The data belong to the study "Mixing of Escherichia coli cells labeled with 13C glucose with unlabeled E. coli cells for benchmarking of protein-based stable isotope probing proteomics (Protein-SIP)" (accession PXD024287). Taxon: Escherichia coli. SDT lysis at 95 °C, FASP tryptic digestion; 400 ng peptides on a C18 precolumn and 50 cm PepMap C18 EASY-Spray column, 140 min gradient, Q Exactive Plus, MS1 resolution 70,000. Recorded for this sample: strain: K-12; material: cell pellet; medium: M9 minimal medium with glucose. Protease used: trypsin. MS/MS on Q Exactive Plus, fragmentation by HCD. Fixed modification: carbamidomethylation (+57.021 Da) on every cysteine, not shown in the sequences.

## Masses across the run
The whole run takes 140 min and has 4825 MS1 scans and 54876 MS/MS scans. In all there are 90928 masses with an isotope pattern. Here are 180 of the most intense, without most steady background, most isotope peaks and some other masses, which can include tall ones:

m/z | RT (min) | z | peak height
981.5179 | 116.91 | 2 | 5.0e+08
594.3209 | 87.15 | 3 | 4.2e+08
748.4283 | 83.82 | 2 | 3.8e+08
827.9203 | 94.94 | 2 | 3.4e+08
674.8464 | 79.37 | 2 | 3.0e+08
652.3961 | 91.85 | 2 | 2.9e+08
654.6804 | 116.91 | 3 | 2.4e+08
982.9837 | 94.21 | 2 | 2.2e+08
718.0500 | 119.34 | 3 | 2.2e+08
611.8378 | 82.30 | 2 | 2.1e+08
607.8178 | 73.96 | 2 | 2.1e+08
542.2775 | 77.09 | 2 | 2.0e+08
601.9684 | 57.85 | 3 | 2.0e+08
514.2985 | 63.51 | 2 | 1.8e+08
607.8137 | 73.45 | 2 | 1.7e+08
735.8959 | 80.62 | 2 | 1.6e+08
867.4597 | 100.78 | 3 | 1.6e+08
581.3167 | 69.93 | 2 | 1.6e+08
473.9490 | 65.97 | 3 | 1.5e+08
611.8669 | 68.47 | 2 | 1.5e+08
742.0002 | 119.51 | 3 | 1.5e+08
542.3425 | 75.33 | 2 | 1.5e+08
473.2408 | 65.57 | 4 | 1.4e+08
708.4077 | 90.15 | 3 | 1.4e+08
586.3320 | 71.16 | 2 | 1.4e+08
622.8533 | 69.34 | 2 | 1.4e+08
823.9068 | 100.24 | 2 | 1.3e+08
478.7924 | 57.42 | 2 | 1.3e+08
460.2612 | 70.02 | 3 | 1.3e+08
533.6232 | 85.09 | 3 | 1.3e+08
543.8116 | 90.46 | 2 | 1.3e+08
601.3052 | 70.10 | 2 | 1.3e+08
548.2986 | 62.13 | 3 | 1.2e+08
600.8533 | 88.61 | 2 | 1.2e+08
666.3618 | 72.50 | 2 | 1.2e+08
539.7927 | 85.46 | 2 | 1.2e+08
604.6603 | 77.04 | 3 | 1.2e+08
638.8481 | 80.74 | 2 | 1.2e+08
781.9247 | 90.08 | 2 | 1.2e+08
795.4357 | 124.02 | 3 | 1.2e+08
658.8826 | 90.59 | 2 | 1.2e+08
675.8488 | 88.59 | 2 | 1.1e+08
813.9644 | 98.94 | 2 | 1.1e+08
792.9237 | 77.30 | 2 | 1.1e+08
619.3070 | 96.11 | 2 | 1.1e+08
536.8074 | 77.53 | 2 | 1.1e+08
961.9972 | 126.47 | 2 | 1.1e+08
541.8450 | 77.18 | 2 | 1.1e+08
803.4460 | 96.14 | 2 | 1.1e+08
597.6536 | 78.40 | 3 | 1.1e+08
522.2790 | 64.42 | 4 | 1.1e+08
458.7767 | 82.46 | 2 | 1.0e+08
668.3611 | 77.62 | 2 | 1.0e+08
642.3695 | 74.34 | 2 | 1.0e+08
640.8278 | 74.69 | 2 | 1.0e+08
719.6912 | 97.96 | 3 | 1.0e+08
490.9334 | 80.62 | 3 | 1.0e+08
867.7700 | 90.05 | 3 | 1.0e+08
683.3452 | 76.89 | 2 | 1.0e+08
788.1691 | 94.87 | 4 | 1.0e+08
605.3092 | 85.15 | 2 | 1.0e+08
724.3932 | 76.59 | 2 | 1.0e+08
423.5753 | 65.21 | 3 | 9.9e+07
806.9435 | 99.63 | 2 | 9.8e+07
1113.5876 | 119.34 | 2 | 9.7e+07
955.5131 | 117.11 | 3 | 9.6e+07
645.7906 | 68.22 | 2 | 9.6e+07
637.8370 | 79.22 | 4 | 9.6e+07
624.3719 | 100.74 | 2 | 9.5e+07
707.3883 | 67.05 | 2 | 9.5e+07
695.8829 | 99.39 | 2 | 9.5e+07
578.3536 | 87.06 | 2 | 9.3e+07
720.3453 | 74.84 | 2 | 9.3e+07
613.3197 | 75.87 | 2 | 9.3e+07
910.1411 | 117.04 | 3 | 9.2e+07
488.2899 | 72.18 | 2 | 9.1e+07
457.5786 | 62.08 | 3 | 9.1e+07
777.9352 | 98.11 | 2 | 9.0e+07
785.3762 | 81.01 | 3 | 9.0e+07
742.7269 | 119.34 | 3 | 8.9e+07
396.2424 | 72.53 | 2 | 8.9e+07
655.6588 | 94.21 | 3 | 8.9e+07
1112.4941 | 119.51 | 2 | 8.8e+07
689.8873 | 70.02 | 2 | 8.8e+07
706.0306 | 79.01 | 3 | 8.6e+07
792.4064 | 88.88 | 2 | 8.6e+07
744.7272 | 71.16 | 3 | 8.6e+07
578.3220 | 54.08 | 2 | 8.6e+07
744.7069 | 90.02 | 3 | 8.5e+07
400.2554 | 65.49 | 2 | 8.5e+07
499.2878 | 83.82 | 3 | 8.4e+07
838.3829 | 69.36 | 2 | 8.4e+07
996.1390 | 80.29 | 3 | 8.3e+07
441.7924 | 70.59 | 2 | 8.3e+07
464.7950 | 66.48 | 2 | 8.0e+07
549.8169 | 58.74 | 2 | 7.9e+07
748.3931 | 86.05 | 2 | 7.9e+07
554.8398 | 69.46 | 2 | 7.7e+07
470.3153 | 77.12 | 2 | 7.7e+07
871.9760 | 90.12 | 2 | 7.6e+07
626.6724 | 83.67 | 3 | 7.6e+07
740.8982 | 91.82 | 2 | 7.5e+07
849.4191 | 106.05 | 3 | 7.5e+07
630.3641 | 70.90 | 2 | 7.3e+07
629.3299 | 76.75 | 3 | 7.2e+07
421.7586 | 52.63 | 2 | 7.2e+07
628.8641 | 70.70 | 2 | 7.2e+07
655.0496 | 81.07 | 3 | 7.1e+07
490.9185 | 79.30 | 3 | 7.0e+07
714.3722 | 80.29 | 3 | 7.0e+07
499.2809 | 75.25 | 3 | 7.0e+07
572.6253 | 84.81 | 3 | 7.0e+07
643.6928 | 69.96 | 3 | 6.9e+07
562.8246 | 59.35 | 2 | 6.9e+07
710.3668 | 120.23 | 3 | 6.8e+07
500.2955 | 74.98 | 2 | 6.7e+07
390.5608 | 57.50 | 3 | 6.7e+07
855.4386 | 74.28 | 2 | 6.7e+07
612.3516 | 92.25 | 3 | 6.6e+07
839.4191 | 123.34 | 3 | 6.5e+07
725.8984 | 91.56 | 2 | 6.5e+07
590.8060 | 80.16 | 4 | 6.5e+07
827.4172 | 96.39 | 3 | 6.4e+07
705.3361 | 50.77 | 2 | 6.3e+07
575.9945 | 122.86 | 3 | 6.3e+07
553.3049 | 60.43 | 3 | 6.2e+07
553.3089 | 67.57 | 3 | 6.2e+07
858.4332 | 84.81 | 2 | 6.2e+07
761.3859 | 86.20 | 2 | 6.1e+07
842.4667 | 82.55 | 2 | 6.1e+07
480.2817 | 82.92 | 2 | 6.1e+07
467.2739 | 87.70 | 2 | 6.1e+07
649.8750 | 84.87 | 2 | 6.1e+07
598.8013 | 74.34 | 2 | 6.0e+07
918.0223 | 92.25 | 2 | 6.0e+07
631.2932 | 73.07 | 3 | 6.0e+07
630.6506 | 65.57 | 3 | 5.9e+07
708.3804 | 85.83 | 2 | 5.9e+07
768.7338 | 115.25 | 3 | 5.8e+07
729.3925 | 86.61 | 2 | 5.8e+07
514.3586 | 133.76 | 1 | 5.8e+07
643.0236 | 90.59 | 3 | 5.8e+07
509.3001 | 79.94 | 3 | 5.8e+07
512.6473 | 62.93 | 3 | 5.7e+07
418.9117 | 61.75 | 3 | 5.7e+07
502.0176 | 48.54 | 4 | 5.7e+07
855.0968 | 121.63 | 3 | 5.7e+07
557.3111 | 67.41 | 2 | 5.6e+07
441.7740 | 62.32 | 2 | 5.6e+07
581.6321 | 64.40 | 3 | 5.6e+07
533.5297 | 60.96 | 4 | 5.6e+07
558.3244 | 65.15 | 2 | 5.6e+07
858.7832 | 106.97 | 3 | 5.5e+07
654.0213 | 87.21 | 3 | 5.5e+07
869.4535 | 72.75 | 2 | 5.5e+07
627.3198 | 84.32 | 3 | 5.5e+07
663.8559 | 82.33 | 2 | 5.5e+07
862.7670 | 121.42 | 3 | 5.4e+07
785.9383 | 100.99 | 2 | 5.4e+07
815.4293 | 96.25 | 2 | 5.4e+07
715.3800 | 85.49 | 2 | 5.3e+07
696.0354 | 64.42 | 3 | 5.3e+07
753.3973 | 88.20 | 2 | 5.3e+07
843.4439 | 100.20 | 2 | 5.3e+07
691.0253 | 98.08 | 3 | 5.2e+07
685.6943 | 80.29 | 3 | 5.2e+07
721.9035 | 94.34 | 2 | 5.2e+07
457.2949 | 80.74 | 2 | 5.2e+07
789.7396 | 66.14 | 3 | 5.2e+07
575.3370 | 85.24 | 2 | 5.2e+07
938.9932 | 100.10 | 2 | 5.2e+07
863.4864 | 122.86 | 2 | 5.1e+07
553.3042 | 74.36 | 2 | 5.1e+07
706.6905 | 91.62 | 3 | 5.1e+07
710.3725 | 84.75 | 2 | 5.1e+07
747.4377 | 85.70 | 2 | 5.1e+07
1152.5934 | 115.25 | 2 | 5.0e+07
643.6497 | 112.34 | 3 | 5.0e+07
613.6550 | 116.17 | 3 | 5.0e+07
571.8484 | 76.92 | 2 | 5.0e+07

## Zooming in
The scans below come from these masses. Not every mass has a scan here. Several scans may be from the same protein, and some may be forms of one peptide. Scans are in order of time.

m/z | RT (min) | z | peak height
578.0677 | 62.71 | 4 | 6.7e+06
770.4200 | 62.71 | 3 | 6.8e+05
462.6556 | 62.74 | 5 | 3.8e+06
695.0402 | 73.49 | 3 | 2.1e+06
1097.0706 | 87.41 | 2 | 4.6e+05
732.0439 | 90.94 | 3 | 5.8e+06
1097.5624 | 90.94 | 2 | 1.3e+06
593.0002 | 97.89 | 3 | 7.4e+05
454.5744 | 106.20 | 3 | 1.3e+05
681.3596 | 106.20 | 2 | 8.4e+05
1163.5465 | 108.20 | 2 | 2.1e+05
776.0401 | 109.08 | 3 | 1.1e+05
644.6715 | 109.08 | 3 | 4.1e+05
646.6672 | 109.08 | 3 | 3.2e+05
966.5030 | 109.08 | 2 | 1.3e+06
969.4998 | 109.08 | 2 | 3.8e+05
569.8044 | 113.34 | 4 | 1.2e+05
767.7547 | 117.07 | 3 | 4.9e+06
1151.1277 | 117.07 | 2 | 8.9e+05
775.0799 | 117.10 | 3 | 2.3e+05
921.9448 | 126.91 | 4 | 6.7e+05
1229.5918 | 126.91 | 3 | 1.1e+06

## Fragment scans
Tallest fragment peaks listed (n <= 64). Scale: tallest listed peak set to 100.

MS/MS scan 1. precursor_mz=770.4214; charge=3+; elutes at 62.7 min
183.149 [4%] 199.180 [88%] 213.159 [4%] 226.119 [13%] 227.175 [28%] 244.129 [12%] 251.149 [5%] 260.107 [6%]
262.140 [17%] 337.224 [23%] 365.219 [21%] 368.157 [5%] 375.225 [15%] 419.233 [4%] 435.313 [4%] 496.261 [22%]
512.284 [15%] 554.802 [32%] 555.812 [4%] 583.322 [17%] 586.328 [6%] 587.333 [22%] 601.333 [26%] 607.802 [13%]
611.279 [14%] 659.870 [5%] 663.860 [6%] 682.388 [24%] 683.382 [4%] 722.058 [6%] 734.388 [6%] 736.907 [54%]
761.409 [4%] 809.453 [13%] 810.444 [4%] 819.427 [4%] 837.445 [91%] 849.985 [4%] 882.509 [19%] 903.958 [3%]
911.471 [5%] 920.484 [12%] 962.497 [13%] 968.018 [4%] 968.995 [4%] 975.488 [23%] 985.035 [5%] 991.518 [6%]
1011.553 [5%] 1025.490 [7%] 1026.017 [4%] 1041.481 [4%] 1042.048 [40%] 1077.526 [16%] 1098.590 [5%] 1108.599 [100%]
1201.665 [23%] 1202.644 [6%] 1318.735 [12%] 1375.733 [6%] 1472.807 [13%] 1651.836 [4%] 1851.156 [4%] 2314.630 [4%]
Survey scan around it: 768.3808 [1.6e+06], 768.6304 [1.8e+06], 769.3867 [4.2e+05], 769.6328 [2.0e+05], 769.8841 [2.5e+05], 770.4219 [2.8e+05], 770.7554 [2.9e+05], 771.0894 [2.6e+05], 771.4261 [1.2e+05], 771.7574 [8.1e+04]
Ion assignments: 199.180 [a2] | 227.175 [b2] | 244.129 [y2-H2O] | 251.149 [internal-HL] | 262.140 [y2] | 365.219 [internal-PGPL] | 368.157 [internal-TEH] | 375.225 [y3] | 419.233 [b7²⁺] | 496.261 [b9²⁺] | 512.284 [y4] | 554.802 [y10²⁺] | 583.322 [y5] | 601.333 [b11²⁺] | 659.870 [y12²⁺] | 682.388 [y6] | 736.907 [y14²⁺] | 809.453 [a7] | 819.427 [b7-H2O] | 837.445 [b7] | 882.509 [y8] | 911.471 [y17-H2O²⁺] | 920.484 [y17²⁺] | 968.018 [b18²⁺] | 991.518 [b9] | 1011.553 [y9] | 1042.048 [y19²⁺] | 1098.590 [y20²⁺] | 1108.599 [y10] | 1201.665 [b11] | 1318.735 [y12] | 1472.807 [y14]
Candidate peptides:
#1 LIDKTEHPGPLPETVVAHLDK, 99%
Source protein: S-adenosylmethionine decarboxylase proenzyme (speD, P0A7F7)

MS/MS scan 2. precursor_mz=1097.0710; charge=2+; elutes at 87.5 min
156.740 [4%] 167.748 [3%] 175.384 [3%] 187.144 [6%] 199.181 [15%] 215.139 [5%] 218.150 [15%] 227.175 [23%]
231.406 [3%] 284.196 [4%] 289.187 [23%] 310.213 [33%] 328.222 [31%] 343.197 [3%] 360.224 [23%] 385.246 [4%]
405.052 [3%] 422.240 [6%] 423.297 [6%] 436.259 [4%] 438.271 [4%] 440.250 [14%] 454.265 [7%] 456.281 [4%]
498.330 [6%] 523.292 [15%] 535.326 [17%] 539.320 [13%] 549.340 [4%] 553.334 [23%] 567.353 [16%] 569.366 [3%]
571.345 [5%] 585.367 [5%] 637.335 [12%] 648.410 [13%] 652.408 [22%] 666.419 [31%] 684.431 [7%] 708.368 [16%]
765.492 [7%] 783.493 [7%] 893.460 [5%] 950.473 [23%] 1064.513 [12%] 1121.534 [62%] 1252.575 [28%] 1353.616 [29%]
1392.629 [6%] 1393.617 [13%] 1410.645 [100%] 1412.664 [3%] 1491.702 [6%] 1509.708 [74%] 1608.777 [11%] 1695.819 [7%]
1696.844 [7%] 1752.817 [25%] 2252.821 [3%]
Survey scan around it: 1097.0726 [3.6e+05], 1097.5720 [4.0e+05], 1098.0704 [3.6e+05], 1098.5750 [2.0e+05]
Ion assignments: 187.144 [internal-IT-CO] | 199.181 [a2] | 215.139 [internal-IT] | 218.150 [y2] | 227.175 [b2] | 289.187 [y3] | 310.213 [b3-H2O] | 328.222 [b3] | 343.197 [y4-NH3] | 360.224 [y4] | 385.246 [internal-ITIG] | 423.297 [b4-H2O] | 498.330 [b5] | 523.292 [y5] | 567.353 [b6-H2O] | 585.367 [b6] | 637.335 [y6] | 666.419 [b7-H2O] | 684.431 [b7] | 708.368 [y7] | 765.492 [b8-H2O] | 783.493 [b8] | 893.460 [y9] | 950.473 [y10] | 1064.513 [y11] | 1121.534 [y12] | 1252.575 [y13] | 1353.616 [y14] | 1392.629 [y15-H2O] | 1393.617 [y15-NH3] | 1410.645 [y15] | 1491.702 [y16-H2O] | 1509.708 [y16] | 1608.777 [y17] | 1695.819 [y18] | 1752.817 [y19]
Candidate peptides:
#1 IITIGSVVGTMGNGGQANYAAAK, 99%
Source protein: 3-oxoacyl-[acyl-carrier-protein] reductase FabG (fabG, P0AEK2)

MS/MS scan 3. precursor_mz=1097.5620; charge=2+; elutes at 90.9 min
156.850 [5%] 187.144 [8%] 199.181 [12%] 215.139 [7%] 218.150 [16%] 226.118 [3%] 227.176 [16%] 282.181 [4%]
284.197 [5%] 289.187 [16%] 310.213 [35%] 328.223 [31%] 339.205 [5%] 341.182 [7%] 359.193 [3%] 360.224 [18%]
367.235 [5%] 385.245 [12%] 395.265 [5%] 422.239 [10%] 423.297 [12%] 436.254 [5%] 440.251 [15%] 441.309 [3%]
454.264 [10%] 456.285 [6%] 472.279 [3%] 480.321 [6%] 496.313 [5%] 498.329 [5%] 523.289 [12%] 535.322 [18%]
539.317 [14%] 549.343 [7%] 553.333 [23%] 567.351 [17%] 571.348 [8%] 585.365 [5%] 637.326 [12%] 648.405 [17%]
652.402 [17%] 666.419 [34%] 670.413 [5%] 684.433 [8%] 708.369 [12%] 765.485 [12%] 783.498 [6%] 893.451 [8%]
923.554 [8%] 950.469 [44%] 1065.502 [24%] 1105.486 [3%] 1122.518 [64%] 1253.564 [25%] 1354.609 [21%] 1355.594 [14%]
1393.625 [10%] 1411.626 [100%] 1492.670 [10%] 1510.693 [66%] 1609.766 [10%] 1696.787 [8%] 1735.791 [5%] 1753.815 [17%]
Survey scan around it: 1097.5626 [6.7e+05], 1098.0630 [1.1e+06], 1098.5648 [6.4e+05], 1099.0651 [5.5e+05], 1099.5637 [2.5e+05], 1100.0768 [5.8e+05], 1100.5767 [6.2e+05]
Compared with scan 2, this peptide measures about 0.98 Da heavier. The peaks in common include scan 2's y2, y3, y4, y5, y6, y7, y9 and y10. Moved by the same mass: scan 2's y11 to 1065.502, y12 to 1122.518, y13 to 1253.564, y14 to 1354.609, y15 to 1411.626.
Ion assignments: 187.144 [internal-IT-CO] | 199.181 [a2] | 215.139 [internal-IT] | 218.150 [y2] | 227.176 [b2] | 289.187 [y3] | 310.213 [b3-H2O] | 328.223 [b3] | 359.193 [internal-TIGS] | 360.224 [y4] | 385.245 [internal-ITIG] | 423.297 [b4-H2O] | 441.309 [b4] | 480.321 [b5-H2O] | 498.329 [b5] | 523.289 [y5] | 567.351 [b6-H2O] | 585.365 [b6] | 637.326 [y6] | 666.419 [b7-H2O] | 684.433 [b7] | 708.369 [y7] | 765.485 [b8-H2O] | 783.498 [b8] | 893.451 [y9] | 923.554 [b10-H2O] | 950.469 [y10] | 1065.502 [y11] | 1105.486 [y12-NH3] | 1122.518 [y12] | 1253.564 [y13] | 1354.609 [y14] | 1393.625 [y15-H2O] | 1411.626 [y15] | 1492.670 [y16-H2O] | 1510.693 [y16] | 1609.766 [y17] | 1696.787 [y18] | 1735.791 [y19-H2O] | 1753.815 [y19]
Candidate peptides:
#1 IITIGSVVGTMGN(deam)GGQANYAAAK, 99%
Source protein: 3-oxoacyl-[acyl-carrier-protein] reductase FabG (fabG, P0AEK2)

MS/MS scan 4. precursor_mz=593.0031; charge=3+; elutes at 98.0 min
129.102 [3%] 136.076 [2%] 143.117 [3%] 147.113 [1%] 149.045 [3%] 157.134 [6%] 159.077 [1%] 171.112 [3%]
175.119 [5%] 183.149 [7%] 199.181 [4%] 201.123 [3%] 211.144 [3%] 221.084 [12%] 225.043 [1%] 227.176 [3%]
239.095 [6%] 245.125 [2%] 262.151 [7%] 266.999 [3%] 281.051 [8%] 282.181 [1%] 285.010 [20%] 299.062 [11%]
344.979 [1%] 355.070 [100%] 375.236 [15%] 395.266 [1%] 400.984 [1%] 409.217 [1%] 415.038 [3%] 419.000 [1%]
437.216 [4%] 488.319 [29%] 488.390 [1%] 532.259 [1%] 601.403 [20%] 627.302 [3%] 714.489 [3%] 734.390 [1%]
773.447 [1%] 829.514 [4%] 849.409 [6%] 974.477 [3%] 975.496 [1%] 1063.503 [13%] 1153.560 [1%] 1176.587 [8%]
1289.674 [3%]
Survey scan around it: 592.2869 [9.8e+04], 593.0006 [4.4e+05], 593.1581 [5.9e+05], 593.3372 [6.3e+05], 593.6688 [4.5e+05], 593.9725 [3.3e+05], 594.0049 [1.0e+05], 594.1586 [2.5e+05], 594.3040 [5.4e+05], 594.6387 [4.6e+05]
Ion assignments: 159.077 [a2] | 175.119 [y1] | 245.125 [y2-NH3] | 262.151 [y2] | 375.236 [y3] | 409.217 [a4] | 437.216 [b4] | 488.319 [y4] | 532.259 [b10²⁺] | 601.403 [y5] | 627.302 [internal-PLSDVD] | 714.489 [y6] | 734.390 [b7] | 829.514 [y7] | 849.409 [b8] | 1063.503 [b10] | 1176.587 [b11] | 1289.674 [b12]
Candidate peptides:
#1 GELHPLSDVDLLILSR, 90%
Source protein: Bifunctional uridylyltransferase/uridylyl-removing enzyme (glnD, P27249)

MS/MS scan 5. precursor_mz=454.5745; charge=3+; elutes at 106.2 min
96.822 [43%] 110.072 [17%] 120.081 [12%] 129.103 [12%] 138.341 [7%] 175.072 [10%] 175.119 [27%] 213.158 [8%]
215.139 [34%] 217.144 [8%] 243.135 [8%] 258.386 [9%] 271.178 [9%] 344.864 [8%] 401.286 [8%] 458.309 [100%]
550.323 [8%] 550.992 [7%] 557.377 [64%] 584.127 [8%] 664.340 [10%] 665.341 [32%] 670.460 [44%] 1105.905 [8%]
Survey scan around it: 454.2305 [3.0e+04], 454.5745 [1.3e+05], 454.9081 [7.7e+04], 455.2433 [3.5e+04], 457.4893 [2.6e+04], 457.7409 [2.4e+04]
Ion assignments: 175.072 [a2] | 175.119 [y1] | 213.158 [internal-VL] | 271.178 [y2-NH3] | 401.286 [y3] | 458.309 [y4] | 557.377 [y5] | 670.460 [y6]
Candidate peptides:
#1 DSGSDMVLVGLLR, 90%
Source protein: Hypoxanthine phosphoribosyltransferase (hpt, P0A9M2)

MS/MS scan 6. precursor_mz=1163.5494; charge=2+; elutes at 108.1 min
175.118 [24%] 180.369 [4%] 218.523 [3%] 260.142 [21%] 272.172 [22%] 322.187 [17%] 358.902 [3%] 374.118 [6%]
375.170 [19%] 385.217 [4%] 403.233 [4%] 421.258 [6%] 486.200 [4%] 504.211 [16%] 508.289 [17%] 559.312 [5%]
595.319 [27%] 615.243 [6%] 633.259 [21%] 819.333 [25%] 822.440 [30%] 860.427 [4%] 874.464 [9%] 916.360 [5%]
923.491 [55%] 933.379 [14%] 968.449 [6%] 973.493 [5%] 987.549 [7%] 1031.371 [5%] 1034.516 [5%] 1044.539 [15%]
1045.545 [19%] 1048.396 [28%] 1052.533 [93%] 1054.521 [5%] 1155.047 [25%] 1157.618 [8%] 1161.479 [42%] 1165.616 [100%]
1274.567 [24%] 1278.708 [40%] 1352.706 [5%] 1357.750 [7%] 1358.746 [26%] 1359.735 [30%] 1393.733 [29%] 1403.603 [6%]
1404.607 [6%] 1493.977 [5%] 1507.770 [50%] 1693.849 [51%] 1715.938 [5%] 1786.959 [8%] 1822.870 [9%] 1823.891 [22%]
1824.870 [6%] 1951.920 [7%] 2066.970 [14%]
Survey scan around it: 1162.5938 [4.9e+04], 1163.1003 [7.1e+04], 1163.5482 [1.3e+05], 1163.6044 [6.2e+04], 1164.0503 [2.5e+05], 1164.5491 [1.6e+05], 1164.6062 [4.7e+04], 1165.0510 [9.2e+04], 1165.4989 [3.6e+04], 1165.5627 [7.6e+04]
Ion assignments: 175.118 [y1] | 260.142 [b2] | 322.187 [y2] | 374.118 [internal-DEE] | 375.170 [b3] | 421.258 [y3] | 486.200 [b4-H2O] | 504.211 [b4] | 508.289 [y4] | 595.319 [y5] | 615.243 [b5-H2O] | 633.259 [b5] | 819.333 [b6] | 822.440 [y7] | 916.360 [b7-NH3] | 923.491 [y8] | 933.379 [b7] | 1031.371 [b8-NH3] | 1034.516 [y9-H2O] | 1048.396 [b8] | 1052.533 [y9] | 1155.047 [precursor-NH3²⁺] | 1161.479 [b9] | 1165.616 [y10] | 1274.567 [b10] | 1278.708 [y11] | 1393.733 [y12] | 1403.603 [b11] | 1404.607 [b11 isotope] | 1507.770 [y13] | 1693.849 [y14] | 1822.870 [y15] | 1951.920 [y16] | 2066.970 [y17]
Candidate peptides:
#1 MKDEEWNDIIETNLSSVFR, 99%
Source protein: 3-oxoacyl-[acyl-carrier-protein] reductase FabG (fabG, P0AEK2)

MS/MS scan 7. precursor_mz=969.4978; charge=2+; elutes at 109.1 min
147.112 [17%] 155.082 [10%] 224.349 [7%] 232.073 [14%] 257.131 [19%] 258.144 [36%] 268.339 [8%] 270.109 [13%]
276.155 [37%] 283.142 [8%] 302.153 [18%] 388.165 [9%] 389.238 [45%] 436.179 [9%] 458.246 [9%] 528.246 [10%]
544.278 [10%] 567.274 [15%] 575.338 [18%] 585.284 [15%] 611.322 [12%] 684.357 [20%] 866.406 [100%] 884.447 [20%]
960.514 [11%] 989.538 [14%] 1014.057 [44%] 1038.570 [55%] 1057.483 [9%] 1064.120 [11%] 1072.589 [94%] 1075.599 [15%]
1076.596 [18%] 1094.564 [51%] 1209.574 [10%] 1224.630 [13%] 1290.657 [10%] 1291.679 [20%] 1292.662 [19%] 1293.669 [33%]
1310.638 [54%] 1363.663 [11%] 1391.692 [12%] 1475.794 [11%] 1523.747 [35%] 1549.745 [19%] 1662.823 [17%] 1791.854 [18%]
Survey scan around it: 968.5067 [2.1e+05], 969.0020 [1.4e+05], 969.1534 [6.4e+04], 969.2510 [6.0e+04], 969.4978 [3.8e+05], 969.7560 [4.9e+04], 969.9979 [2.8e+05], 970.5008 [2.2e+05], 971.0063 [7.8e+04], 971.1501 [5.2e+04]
Ion assignments: 147.112 [y1] | 258.144 [y2-H2O] | 276.155 [y2] | 302.153 [b3] | 389.238 [y3] | 575.338 [y5] | 585.284 [internal-PASIES] | 611.322 [b6-NH3] | 866.406 [b8] | 884.447 [y16²⁺] | 1072.589 [y10] | 1209.574 [y11] | 1310.638 [y12] | 1363.663 [b13] | 1391.692 [y13-H2O] | 1523.747 [y14] | 1549.745 [b15] | 1662.823 [b16] | 1791.854 [b17]
Candidate peptides:
#1 GLMLNVTDPASIESVLEK with a sodium ion in place of a proton (+21.982 Da); the site is not settled, 90%
Source protein: 3-oxoacyl-[acyl-carrier-protein] reductase FabG (fabG, P0AEK2)

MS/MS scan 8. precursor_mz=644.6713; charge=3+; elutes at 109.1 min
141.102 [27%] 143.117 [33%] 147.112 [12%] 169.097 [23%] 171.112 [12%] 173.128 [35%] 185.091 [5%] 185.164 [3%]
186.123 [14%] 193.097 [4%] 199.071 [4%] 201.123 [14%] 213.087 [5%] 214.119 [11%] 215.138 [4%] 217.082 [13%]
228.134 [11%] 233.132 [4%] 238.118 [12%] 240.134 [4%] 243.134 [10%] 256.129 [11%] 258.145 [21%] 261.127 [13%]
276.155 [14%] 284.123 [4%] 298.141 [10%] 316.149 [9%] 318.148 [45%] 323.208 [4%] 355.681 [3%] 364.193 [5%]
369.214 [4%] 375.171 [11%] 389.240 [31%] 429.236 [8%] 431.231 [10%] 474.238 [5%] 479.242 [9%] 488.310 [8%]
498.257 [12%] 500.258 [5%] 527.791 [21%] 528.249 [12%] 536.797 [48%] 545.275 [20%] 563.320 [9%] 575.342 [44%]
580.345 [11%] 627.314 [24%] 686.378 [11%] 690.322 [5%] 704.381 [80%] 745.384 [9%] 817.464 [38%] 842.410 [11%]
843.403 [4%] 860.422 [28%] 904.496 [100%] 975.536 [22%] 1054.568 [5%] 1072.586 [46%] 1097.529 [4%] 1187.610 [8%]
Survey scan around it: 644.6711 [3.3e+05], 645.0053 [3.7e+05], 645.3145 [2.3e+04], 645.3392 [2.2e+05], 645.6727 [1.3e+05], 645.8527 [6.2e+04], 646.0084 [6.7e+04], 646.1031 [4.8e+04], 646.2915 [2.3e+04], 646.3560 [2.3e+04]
Relative to scan 7, this peptide measures about 5.99 Da lighter. Recurring here: that scan's y1, y2, y3, y5 and y10. Shifted by that mass: that scan's b8 to 860.422.
Ion assignments: 141.102 [internal-PA-CO] | 143.117 [a2] | 147.112 [y1] | 169.097 [internal-PA] | 171.112 [b2] | 173.128 [internal-VT-CO] | 185.091 [internal-DP-CO] | 186.123 [internal-NV-CO] | 199.071 [internal-TD-H2O] | 201.123 [internal-VT] | 213.087 [internal-DP] | 214.119 [internal-NV] | 215.138 [internal-IE-CO] | 217.082 [internal-TD] | 228.134 [internal-LN] | 233.132 [internal-LM(ox)-CO] | 238.118 [internal-PAS-H2O] | 243.134 [internal-IE] | 256.129 [internal-PAS] | 258.145 [y2-H2O] | 261.127 [internal-LM(ox)] | 276.155 [y2] | 284.123 [internal-DPA] | 298.141 [internal-VTD-H2O] | 316.149 [internal-VTD] | 318.148 [b3] | 369.214 [internal-PASI] | 375.171 [internal-M(ox)LN] | 389.240 [y3] | 429.236 [internal-IESV] | 431.231 [b4] | 474.238 [internal-M(ox)LNV] | 488.310 [y4] | 498.257 [internal-PASIE] | 527.791 [y10-H2O²⁺] | 528.249 [b5-NH3] | 536.797 [y10²⁺] | 545.275 [b5] | 575.342 [y5] | 580.345 [b6-CH4SO] | 627.314 [b6-NH3] | 686.378 [y6-H2O] | 704.381 [y6] | 745.384 [b7] | 817.464 [y7] | 842.410 [b8-H2O] | 860.422 [b8] | 904.496 [y8] | 975.536 [y9] | 1054.568 [y10-H2O] | 1072.586 [y10] | 1097.529 [b11-H2O] | 1187.610 [y11]
Candidate peptides:
#1 GLM(ox)LNVTDPASIESVLEK, 99%
Source protein: 3-oxoacyl-[acyl-carrier-protein] reductase FabG (fabG, P0AEK2)

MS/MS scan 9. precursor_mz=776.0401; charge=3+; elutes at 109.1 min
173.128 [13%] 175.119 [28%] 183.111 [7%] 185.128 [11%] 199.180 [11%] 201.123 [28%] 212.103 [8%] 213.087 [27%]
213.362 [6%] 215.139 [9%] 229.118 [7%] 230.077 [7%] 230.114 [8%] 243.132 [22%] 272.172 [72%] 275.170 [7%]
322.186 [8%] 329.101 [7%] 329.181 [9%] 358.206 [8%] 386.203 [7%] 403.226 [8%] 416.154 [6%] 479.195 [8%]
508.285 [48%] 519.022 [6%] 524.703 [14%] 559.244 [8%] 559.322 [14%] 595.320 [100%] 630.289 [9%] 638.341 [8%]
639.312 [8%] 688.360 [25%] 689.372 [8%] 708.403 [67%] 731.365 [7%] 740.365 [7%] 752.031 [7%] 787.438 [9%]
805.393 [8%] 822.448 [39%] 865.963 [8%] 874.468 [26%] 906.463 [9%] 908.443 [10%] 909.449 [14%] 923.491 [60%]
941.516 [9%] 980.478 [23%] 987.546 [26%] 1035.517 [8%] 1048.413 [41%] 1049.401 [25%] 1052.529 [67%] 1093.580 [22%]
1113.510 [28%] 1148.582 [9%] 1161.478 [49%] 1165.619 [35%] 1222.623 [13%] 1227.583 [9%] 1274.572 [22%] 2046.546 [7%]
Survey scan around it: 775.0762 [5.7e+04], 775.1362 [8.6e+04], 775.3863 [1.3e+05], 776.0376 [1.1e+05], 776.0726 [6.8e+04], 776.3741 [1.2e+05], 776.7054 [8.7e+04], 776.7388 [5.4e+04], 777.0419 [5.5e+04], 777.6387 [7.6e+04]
Same neutral mass as scan 6, at another charge. The peaks in common include scan 6's y1, y2, y4, y5, y7, y8, y9 and y10.
Ion assignments: 173.128 [internal-LS-CO] | 175.119 [y1] | 183.111 [internal-LS-H2O] | 201.123 [internal-LS] | 215.139 [internal-IE-CO] | 229.118 [internal-DI] | 230.077 [internal-ND] | 243.132 [internal-IE] | 322.186 [y2] | 329.181 [internal-TNL] | 416.154 [internal-WND] | 508.285 [y4] | 524.703 [b8²⁺] | 595.320 [y5] | 688.360 [y12-H2O²⁺] | 708.403 [y6] | 822.448 [y7] | 906.463 [y8-NH3] | 923.491 [y8] | 1035.517 [y9-NH3] | 1048.413 [b8] | 1052.529 [y9] | 1148.582 [y10-NH3] | 1161.478 [b9] | 1165.619 [y10] | 1274.572 [b10]
Candidate peptides:
#1 MKDEEWNDIIETNLSSVFR, 99%
Source protein: 3-oxoacyl-[acyl-carrier-protein] reductase FabG (fabG, P0AEK2)

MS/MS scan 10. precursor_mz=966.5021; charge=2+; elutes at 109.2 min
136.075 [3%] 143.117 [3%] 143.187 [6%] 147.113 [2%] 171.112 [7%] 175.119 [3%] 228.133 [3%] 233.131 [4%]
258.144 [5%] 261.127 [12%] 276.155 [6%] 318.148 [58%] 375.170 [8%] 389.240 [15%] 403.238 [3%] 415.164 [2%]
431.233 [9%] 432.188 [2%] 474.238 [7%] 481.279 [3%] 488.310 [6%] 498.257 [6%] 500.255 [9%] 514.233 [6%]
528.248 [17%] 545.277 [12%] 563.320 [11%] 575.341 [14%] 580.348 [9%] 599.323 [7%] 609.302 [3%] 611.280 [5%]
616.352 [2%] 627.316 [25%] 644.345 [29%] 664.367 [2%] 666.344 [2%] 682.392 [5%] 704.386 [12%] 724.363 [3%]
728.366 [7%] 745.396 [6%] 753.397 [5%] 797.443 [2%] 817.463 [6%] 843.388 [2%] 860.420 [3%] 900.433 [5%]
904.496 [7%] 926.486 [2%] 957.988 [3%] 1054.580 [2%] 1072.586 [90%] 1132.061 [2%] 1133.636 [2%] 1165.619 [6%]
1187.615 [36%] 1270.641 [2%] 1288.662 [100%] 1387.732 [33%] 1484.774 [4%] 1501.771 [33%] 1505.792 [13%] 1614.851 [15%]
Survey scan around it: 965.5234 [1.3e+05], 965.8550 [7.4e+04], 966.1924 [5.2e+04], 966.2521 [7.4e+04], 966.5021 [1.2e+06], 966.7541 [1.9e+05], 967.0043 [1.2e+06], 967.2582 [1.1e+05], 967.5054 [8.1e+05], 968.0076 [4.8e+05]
The same neutral mass as scan 8, in a different charge state and at about the same time. Shared peaks include scan 8's y3, y4, y5, y6, y7, y8, y10 and y11.
Ion assignments: 143.117 [a2] | 147.113 [y1] | 171.112 [b2] | 228.133 [internal-LN] | 233.131 [internal-LM(ox)-CO] | 258.144 [y2-H2O] | 261.127 [internal-LM(ox)] | 276.155 [y2] | 318.148 [b3] | 375.170 [internal-M(ox)LN] | 389.240 [y3] | 403.238 [a4] | 431.233 [b4] | 474.238 [internal-M(ox)LNV] | 481.279 [b5-CH4SO] | 488.310 [y4] | 498.257 [internal-PASIE] | 528.248 [b5-NH3] | 545.277 [b5] | 575.341 [y5] | 580.348 [b6-CH4SO] | 616.352 [a6] | 627.316 [b6-NH3] | 644.345 [b6] | 704.386 [y6] | 728.366 [b7-NH3] | 745.396 [b7] | 817.463 [y7] | 843.388 [b8-NH3] | 860.420 [b8] | 904.496 [y8] | 957.988 [precursor-NH3²⁺] | 1054.580 [y10-H2O] | 1072.586 [y10] | 1187.615 [y11] | 1270.641 [y12-H2O] | 1288.662 [y12] | 1387.732 [y13] | 1501.771 [y14] | 1614.851 [y15]
Candidate peptides:
#1 GLM(ox)LNVTDPASIESVLEK, 99%
Source protein: 3-oxoacyl-[acyl-carrier-protein] reductase FabG (fabG, P0AEK2)

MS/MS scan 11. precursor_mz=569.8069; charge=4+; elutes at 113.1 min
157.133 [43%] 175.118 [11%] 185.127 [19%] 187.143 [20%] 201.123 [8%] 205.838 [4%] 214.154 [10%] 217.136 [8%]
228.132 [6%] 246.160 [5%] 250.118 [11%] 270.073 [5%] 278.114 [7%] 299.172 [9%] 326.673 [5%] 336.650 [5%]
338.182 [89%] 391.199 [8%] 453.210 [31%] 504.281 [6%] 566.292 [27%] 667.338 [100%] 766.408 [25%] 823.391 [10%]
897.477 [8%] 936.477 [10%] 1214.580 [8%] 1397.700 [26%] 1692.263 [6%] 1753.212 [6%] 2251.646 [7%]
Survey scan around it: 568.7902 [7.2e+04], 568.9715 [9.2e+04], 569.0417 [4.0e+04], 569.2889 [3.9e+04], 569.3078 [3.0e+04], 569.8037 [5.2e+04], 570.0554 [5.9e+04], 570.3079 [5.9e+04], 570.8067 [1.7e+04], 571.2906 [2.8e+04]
Ion assignments: 157.133 [a2] | 175.118 [y1] | 185.127 [b2] | 201.123 [internal-VT] | 228.132 [internal-LN] | 250.118 [internal-NY-CO] | 278.114 [internal-NY] | 299.172 [b3] | 338.182 [y2] | 391.199 [internal-LNY] | 453.210 [y3] | 504.281 [internal-LNYL] | 566.292 [y4] | 667.338 [y5] | 766.408 [y6] | 1397.700 [b12]
Candidate peptides:
#1 ALNYLIHQLESDIVTIDYR, 90%
Source protein: S-adenosylmethionine decarboxylase proenzyme (speD, P0A7F7)

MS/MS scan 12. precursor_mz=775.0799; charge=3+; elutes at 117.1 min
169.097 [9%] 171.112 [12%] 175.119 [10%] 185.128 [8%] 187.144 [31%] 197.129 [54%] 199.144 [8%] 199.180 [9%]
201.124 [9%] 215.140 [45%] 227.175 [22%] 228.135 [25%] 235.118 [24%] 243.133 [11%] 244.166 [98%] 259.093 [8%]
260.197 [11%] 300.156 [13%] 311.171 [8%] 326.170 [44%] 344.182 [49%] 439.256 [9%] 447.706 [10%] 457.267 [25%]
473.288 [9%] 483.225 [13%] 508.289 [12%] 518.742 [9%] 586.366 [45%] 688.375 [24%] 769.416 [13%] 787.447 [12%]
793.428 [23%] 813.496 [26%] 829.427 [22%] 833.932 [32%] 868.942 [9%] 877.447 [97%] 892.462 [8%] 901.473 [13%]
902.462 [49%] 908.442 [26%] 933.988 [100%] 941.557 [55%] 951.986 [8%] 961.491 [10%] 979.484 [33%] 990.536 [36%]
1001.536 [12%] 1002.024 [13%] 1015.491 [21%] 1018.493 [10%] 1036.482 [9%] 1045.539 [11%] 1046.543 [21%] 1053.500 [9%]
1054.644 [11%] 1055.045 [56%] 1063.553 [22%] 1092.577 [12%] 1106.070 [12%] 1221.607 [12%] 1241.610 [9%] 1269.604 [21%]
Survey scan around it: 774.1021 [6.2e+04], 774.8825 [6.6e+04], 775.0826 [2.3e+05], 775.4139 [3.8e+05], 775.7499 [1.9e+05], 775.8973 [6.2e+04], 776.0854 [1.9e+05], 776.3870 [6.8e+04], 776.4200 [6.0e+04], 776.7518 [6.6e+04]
Ion assignments: 171.112 [internal-IG] | 175.119 [y1] | 185.128 [internal-IA] | 187.144 [a2] | 197.129 [b2-H2O] | 199.180 [internal-IL-CO] | 201.124 [internal-LS] | 215.140 [b2] | 227.175 [internal-IL] | 228.135 [internal-NI] | 243.133 [internal-EI] | 326.170 [b3-H2O] | 344.182 [b3] | 439.256 [b4-H2O] | 457.267 [b4] | 473.288 [y4] | 586.366 [y5] | 769.416 [precursor-NH3³⁺] | 813.496 [y7] | 833.932 [y15²⁺] | 868.942 [y16-NH3²⁺] | 877.447 [y16²⁺] | 933.988 [y17²⁺] | 941.557 [y9] | 990.536 [y18²⁺] | 1046.543 [y19-NH3²⁺] | 1054.644 [y10] | 1055.045 [y19²⁺] | 1241.610 [a11] | 1269.604 [b11]
Candidate peptides:
#1 LTEILSETCSIIGANILNIAR, carrying a sodium ion in place of a proton (+21.982 Da) at an undetermined site, 90%
Source protein: S-adenosylmethionine decarboxylase proenzyme (speD, P0A7F7)

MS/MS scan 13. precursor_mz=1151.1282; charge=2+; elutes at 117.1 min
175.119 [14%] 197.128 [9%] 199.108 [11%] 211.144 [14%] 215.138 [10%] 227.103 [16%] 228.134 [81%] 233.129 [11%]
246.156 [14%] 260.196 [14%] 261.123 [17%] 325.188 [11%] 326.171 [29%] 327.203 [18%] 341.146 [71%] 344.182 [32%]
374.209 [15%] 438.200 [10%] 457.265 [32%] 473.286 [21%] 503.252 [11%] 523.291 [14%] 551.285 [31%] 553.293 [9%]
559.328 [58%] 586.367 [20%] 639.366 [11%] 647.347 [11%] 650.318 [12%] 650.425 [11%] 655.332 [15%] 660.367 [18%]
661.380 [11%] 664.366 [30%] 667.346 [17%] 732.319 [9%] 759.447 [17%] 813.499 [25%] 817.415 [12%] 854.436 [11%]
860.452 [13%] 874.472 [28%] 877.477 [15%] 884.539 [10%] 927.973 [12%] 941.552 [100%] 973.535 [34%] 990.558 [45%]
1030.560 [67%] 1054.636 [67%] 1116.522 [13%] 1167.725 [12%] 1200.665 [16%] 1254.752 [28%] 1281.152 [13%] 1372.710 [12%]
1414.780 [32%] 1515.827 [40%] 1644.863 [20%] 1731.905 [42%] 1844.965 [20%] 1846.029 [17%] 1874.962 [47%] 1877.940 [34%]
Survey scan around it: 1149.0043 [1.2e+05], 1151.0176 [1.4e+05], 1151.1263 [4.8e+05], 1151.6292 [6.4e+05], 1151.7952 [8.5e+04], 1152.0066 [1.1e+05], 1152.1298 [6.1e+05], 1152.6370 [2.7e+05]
Against scan 12, this peptide measures about 21.98 Da lighter. Recurring here: scan 12's b3, b4, y1, y4, y5, y7, y9 and y10.
Ion assignments: 175.119 [y1] | 197.128 [b2-H2O] | 215.138 [b2] | 246.156 [y2] | 326.171 [b3-H2O] | 344.182 [b3] | 457.265 [b4] | 473.286 [y4] | 586.367 [y5] | 639.366 [b6-H2O] | 813.499 [y7] | 884.539 [y8] | 941.552 [y9] | 1054.636 [y10] | 1116.522 [b10-H2O] | 1167.725 [y11] | 1254.752 [y12] | 1414.780 [y13] | 1515.827 [y14] | 1644.863 [y15] | 1731.905 [y16]
Candidate peptides:
#1 LTEILSETCSIIGANILNIAR, 99%
Source protein: S-adenosylmethionine decarboxylase proenzyme (speD, P0A7F7)

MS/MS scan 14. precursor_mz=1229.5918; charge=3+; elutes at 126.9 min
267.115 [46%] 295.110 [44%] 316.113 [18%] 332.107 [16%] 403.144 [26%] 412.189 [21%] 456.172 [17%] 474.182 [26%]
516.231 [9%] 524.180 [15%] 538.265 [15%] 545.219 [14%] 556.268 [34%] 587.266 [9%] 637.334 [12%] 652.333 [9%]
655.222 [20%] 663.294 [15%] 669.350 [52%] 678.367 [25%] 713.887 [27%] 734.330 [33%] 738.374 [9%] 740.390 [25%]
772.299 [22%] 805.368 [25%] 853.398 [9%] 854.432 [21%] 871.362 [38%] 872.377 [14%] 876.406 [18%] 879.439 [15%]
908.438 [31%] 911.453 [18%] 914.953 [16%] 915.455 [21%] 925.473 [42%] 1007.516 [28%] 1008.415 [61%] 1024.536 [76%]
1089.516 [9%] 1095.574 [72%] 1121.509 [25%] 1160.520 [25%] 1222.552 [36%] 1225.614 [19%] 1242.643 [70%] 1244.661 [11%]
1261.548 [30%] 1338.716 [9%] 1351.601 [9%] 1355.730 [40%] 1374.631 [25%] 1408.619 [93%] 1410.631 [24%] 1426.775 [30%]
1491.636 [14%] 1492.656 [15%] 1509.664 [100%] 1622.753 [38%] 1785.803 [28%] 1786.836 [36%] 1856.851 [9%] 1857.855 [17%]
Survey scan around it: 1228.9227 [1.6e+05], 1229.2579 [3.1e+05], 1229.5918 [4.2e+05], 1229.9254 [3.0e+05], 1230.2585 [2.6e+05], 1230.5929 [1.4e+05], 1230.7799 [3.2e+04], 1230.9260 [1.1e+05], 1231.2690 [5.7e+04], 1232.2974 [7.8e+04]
Ion assignments: 267.115 [internal-MY-CO] | 295.110 [internal-MY] | 316.113 [internal-DEA] | 332.107 [internal-SDE] | 403.144 [internal-ASDE] | 412.189 [y3] | 538.265 [b6-H2O] | 556.268 [b6] | 652.333 [b7-NH3] | 669.350 [b7] | 740.390 [b8] | 772.299 [y7] | 854.432 [b9] | 871.362 [y8] | 908.438 [b10-NH3] | 925.473 [b10] | 1007.516 [b11-NH3] | 1008.415 [y9] | 1024.536 [b11] | 1095.574 [b12] | 1121.509 [y10] | 1222.552 [y11] | 1225.614 [b13-NH3] | 1242.643 [b13] | 1338.716 [b14-NH3] | 1351.601 [y12] | 1355.730 [b14] | 1408.619 [y13] | 1426.775 [b15] | 1491.636 [y14-H2O] | 1492.656 [y14-NH3] | 1509.664 [y14] | 1622.753 [y15] | 1785.803 [y16] | 1856.851 [y17] | 1857.855 [y17 isotope]
Candidate peptides:
#1 LGGAQEIANAVAFLASDEAAYITGETLHVN(deam)GGMYMV with an M+2 precursor, 90%
Source protein: 3-oxoacyl-[acyl-carrier-protein] reductase FabG (fabG, P0AEK2)

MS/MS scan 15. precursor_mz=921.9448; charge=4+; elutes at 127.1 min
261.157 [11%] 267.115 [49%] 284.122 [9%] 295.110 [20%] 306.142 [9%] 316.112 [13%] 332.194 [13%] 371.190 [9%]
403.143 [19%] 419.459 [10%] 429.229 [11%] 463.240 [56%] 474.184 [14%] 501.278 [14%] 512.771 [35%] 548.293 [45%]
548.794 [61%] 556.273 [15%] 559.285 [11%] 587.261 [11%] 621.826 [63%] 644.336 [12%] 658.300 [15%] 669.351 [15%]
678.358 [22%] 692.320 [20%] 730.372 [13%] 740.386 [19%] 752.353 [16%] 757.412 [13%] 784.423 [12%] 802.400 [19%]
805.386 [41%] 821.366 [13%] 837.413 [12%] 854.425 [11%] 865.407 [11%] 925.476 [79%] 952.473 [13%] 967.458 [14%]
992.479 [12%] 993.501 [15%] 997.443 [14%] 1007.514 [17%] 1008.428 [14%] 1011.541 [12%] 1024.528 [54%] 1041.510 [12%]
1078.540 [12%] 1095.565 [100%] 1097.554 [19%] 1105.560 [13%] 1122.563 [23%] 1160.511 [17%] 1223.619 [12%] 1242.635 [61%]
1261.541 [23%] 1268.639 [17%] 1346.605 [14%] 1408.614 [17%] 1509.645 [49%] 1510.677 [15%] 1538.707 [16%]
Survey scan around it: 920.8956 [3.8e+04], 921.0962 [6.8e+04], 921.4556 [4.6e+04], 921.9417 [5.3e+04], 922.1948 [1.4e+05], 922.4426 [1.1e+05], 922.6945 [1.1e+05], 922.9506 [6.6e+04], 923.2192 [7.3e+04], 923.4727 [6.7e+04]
Ion assignments: 306.142 [internal-AAY] | 316.112 [internal-DEA] | 332.194 [internal-AFL] | 371.190 [internal-QEI] | 403.143 [internal-ASDE] | 556.273 [b6] | 669.351 [b7] | 740.386 [b8] | 837.413 [b9-NH3] | 854.425 [b9] | 925.476 [b10] | 1007.514 [b11-NH3] | 1008.428 [y9] | 1024.528 [b11] | 1078.540 [b12-NH3] | 1095.565 [b12] | 1242.635 [b13] | 1408.614 [y13] | 1509.645 [y14]
Candidate peptides:
#1 LGGAQEIANAVAFLASDEAAYITGETLHVN(deam)GGMYMV, 80%
#2 another sequence or form, 20%
Source protein: 3-oxoacyl-[acyl-carrier-protein] reductase FabG (fabG, P0AEK2), if the peptide is right

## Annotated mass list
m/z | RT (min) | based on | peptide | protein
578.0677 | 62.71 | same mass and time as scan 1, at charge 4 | LIDKTEHPGPLPETVVAHLDK | speD
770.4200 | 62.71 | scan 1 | LIDKTEHPGPLPETVVAHLDK | speD
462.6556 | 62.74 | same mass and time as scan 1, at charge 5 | LIDKTEHPGPLPETVVAHLDK | speD
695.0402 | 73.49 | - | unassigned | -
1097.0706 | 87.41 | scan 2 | IITIGSVVGTMGNGGQANYAAAK | fabG
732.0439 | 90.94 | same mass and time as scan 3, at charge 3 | IITIGSVVGTMGN(deam)GGQANYAAAK | fabG
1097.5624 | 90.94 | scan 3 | IITIGSVVGTMGN(deam)GGQANYAAAK | fabG
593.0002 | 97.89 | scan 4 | GELHPLSDVDLLILSR | glnD
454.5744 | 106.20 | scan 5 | DSGSDMVLVGLLR | hpt
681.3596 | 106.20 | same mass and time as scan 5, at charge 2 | DSGSDMVLVGLLR | hpt
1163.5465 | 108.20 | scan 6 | MKDEEWNDIIETNLSSVFR | fabG
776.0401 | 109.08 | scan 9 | MKDEEWNDIIETNLSSVFR | fabG
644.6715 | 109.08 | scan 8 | GLM(ox)LNVTDPASIESVLEK | fabG
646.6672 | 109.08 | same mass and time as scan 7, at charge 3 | GLMLNVTDPASIESVLEK, carrying a sodium ion in place of a proton (+21.982 Da) at an undetermined site | fabG
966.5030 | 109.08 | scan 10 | GLM(ox)LNVTDPASIESVLEK | fabG
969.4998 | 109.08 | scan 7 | GLMLNVTDPASIESVLEK and a sodium ion in place of a proton (+21.982 Da), position not fixed by the fragments | fabG
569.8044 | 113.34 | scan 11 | ALNYLIHQLESDIVTIDYR | speD
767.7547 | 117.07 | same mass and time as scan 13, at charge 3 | LTEILSETCSIIGANILNIAR | speD
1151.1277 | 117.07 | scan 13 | LTEILSETCSIIGANILNIAR | speD
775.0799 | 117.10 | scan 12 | LTEILSETCSIIGANILNIAR and a sodium ion in place of a proton (+21.982 Da), position not fixed by the fragments | speD
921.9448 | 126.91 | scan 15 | LGGAQEIANAVAFLASDEAAYITGETLHVN(deam)GGMYMV (uncertain) | fabG, if the peptide is right
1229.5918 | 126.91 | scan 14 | LGGAQEIANAVAFLASDEAAYITGETLHVN(deam)GGMYMV with an M+2 precursor | fabG

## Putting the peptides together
- Scans 1, 11, 12 and 13: 3 peptides of S-adenosylmethionine decarboxylase proenzyme (speD, P0A7F7). These scans cover residues 48-68, 91-111 and 148-166 of its 264 residues.
- Scans 2, 3, 6, 7, 8, 9, 10 and 14: 4 peptides of 3-oxoacyl-[acyl-carrier-protein] reductase FabG (fabG, P0AEK2). These scans cover residues 55-72, 98-116, 133-155 and 209-244 of its 244 residues. Scan 15 may belong here too.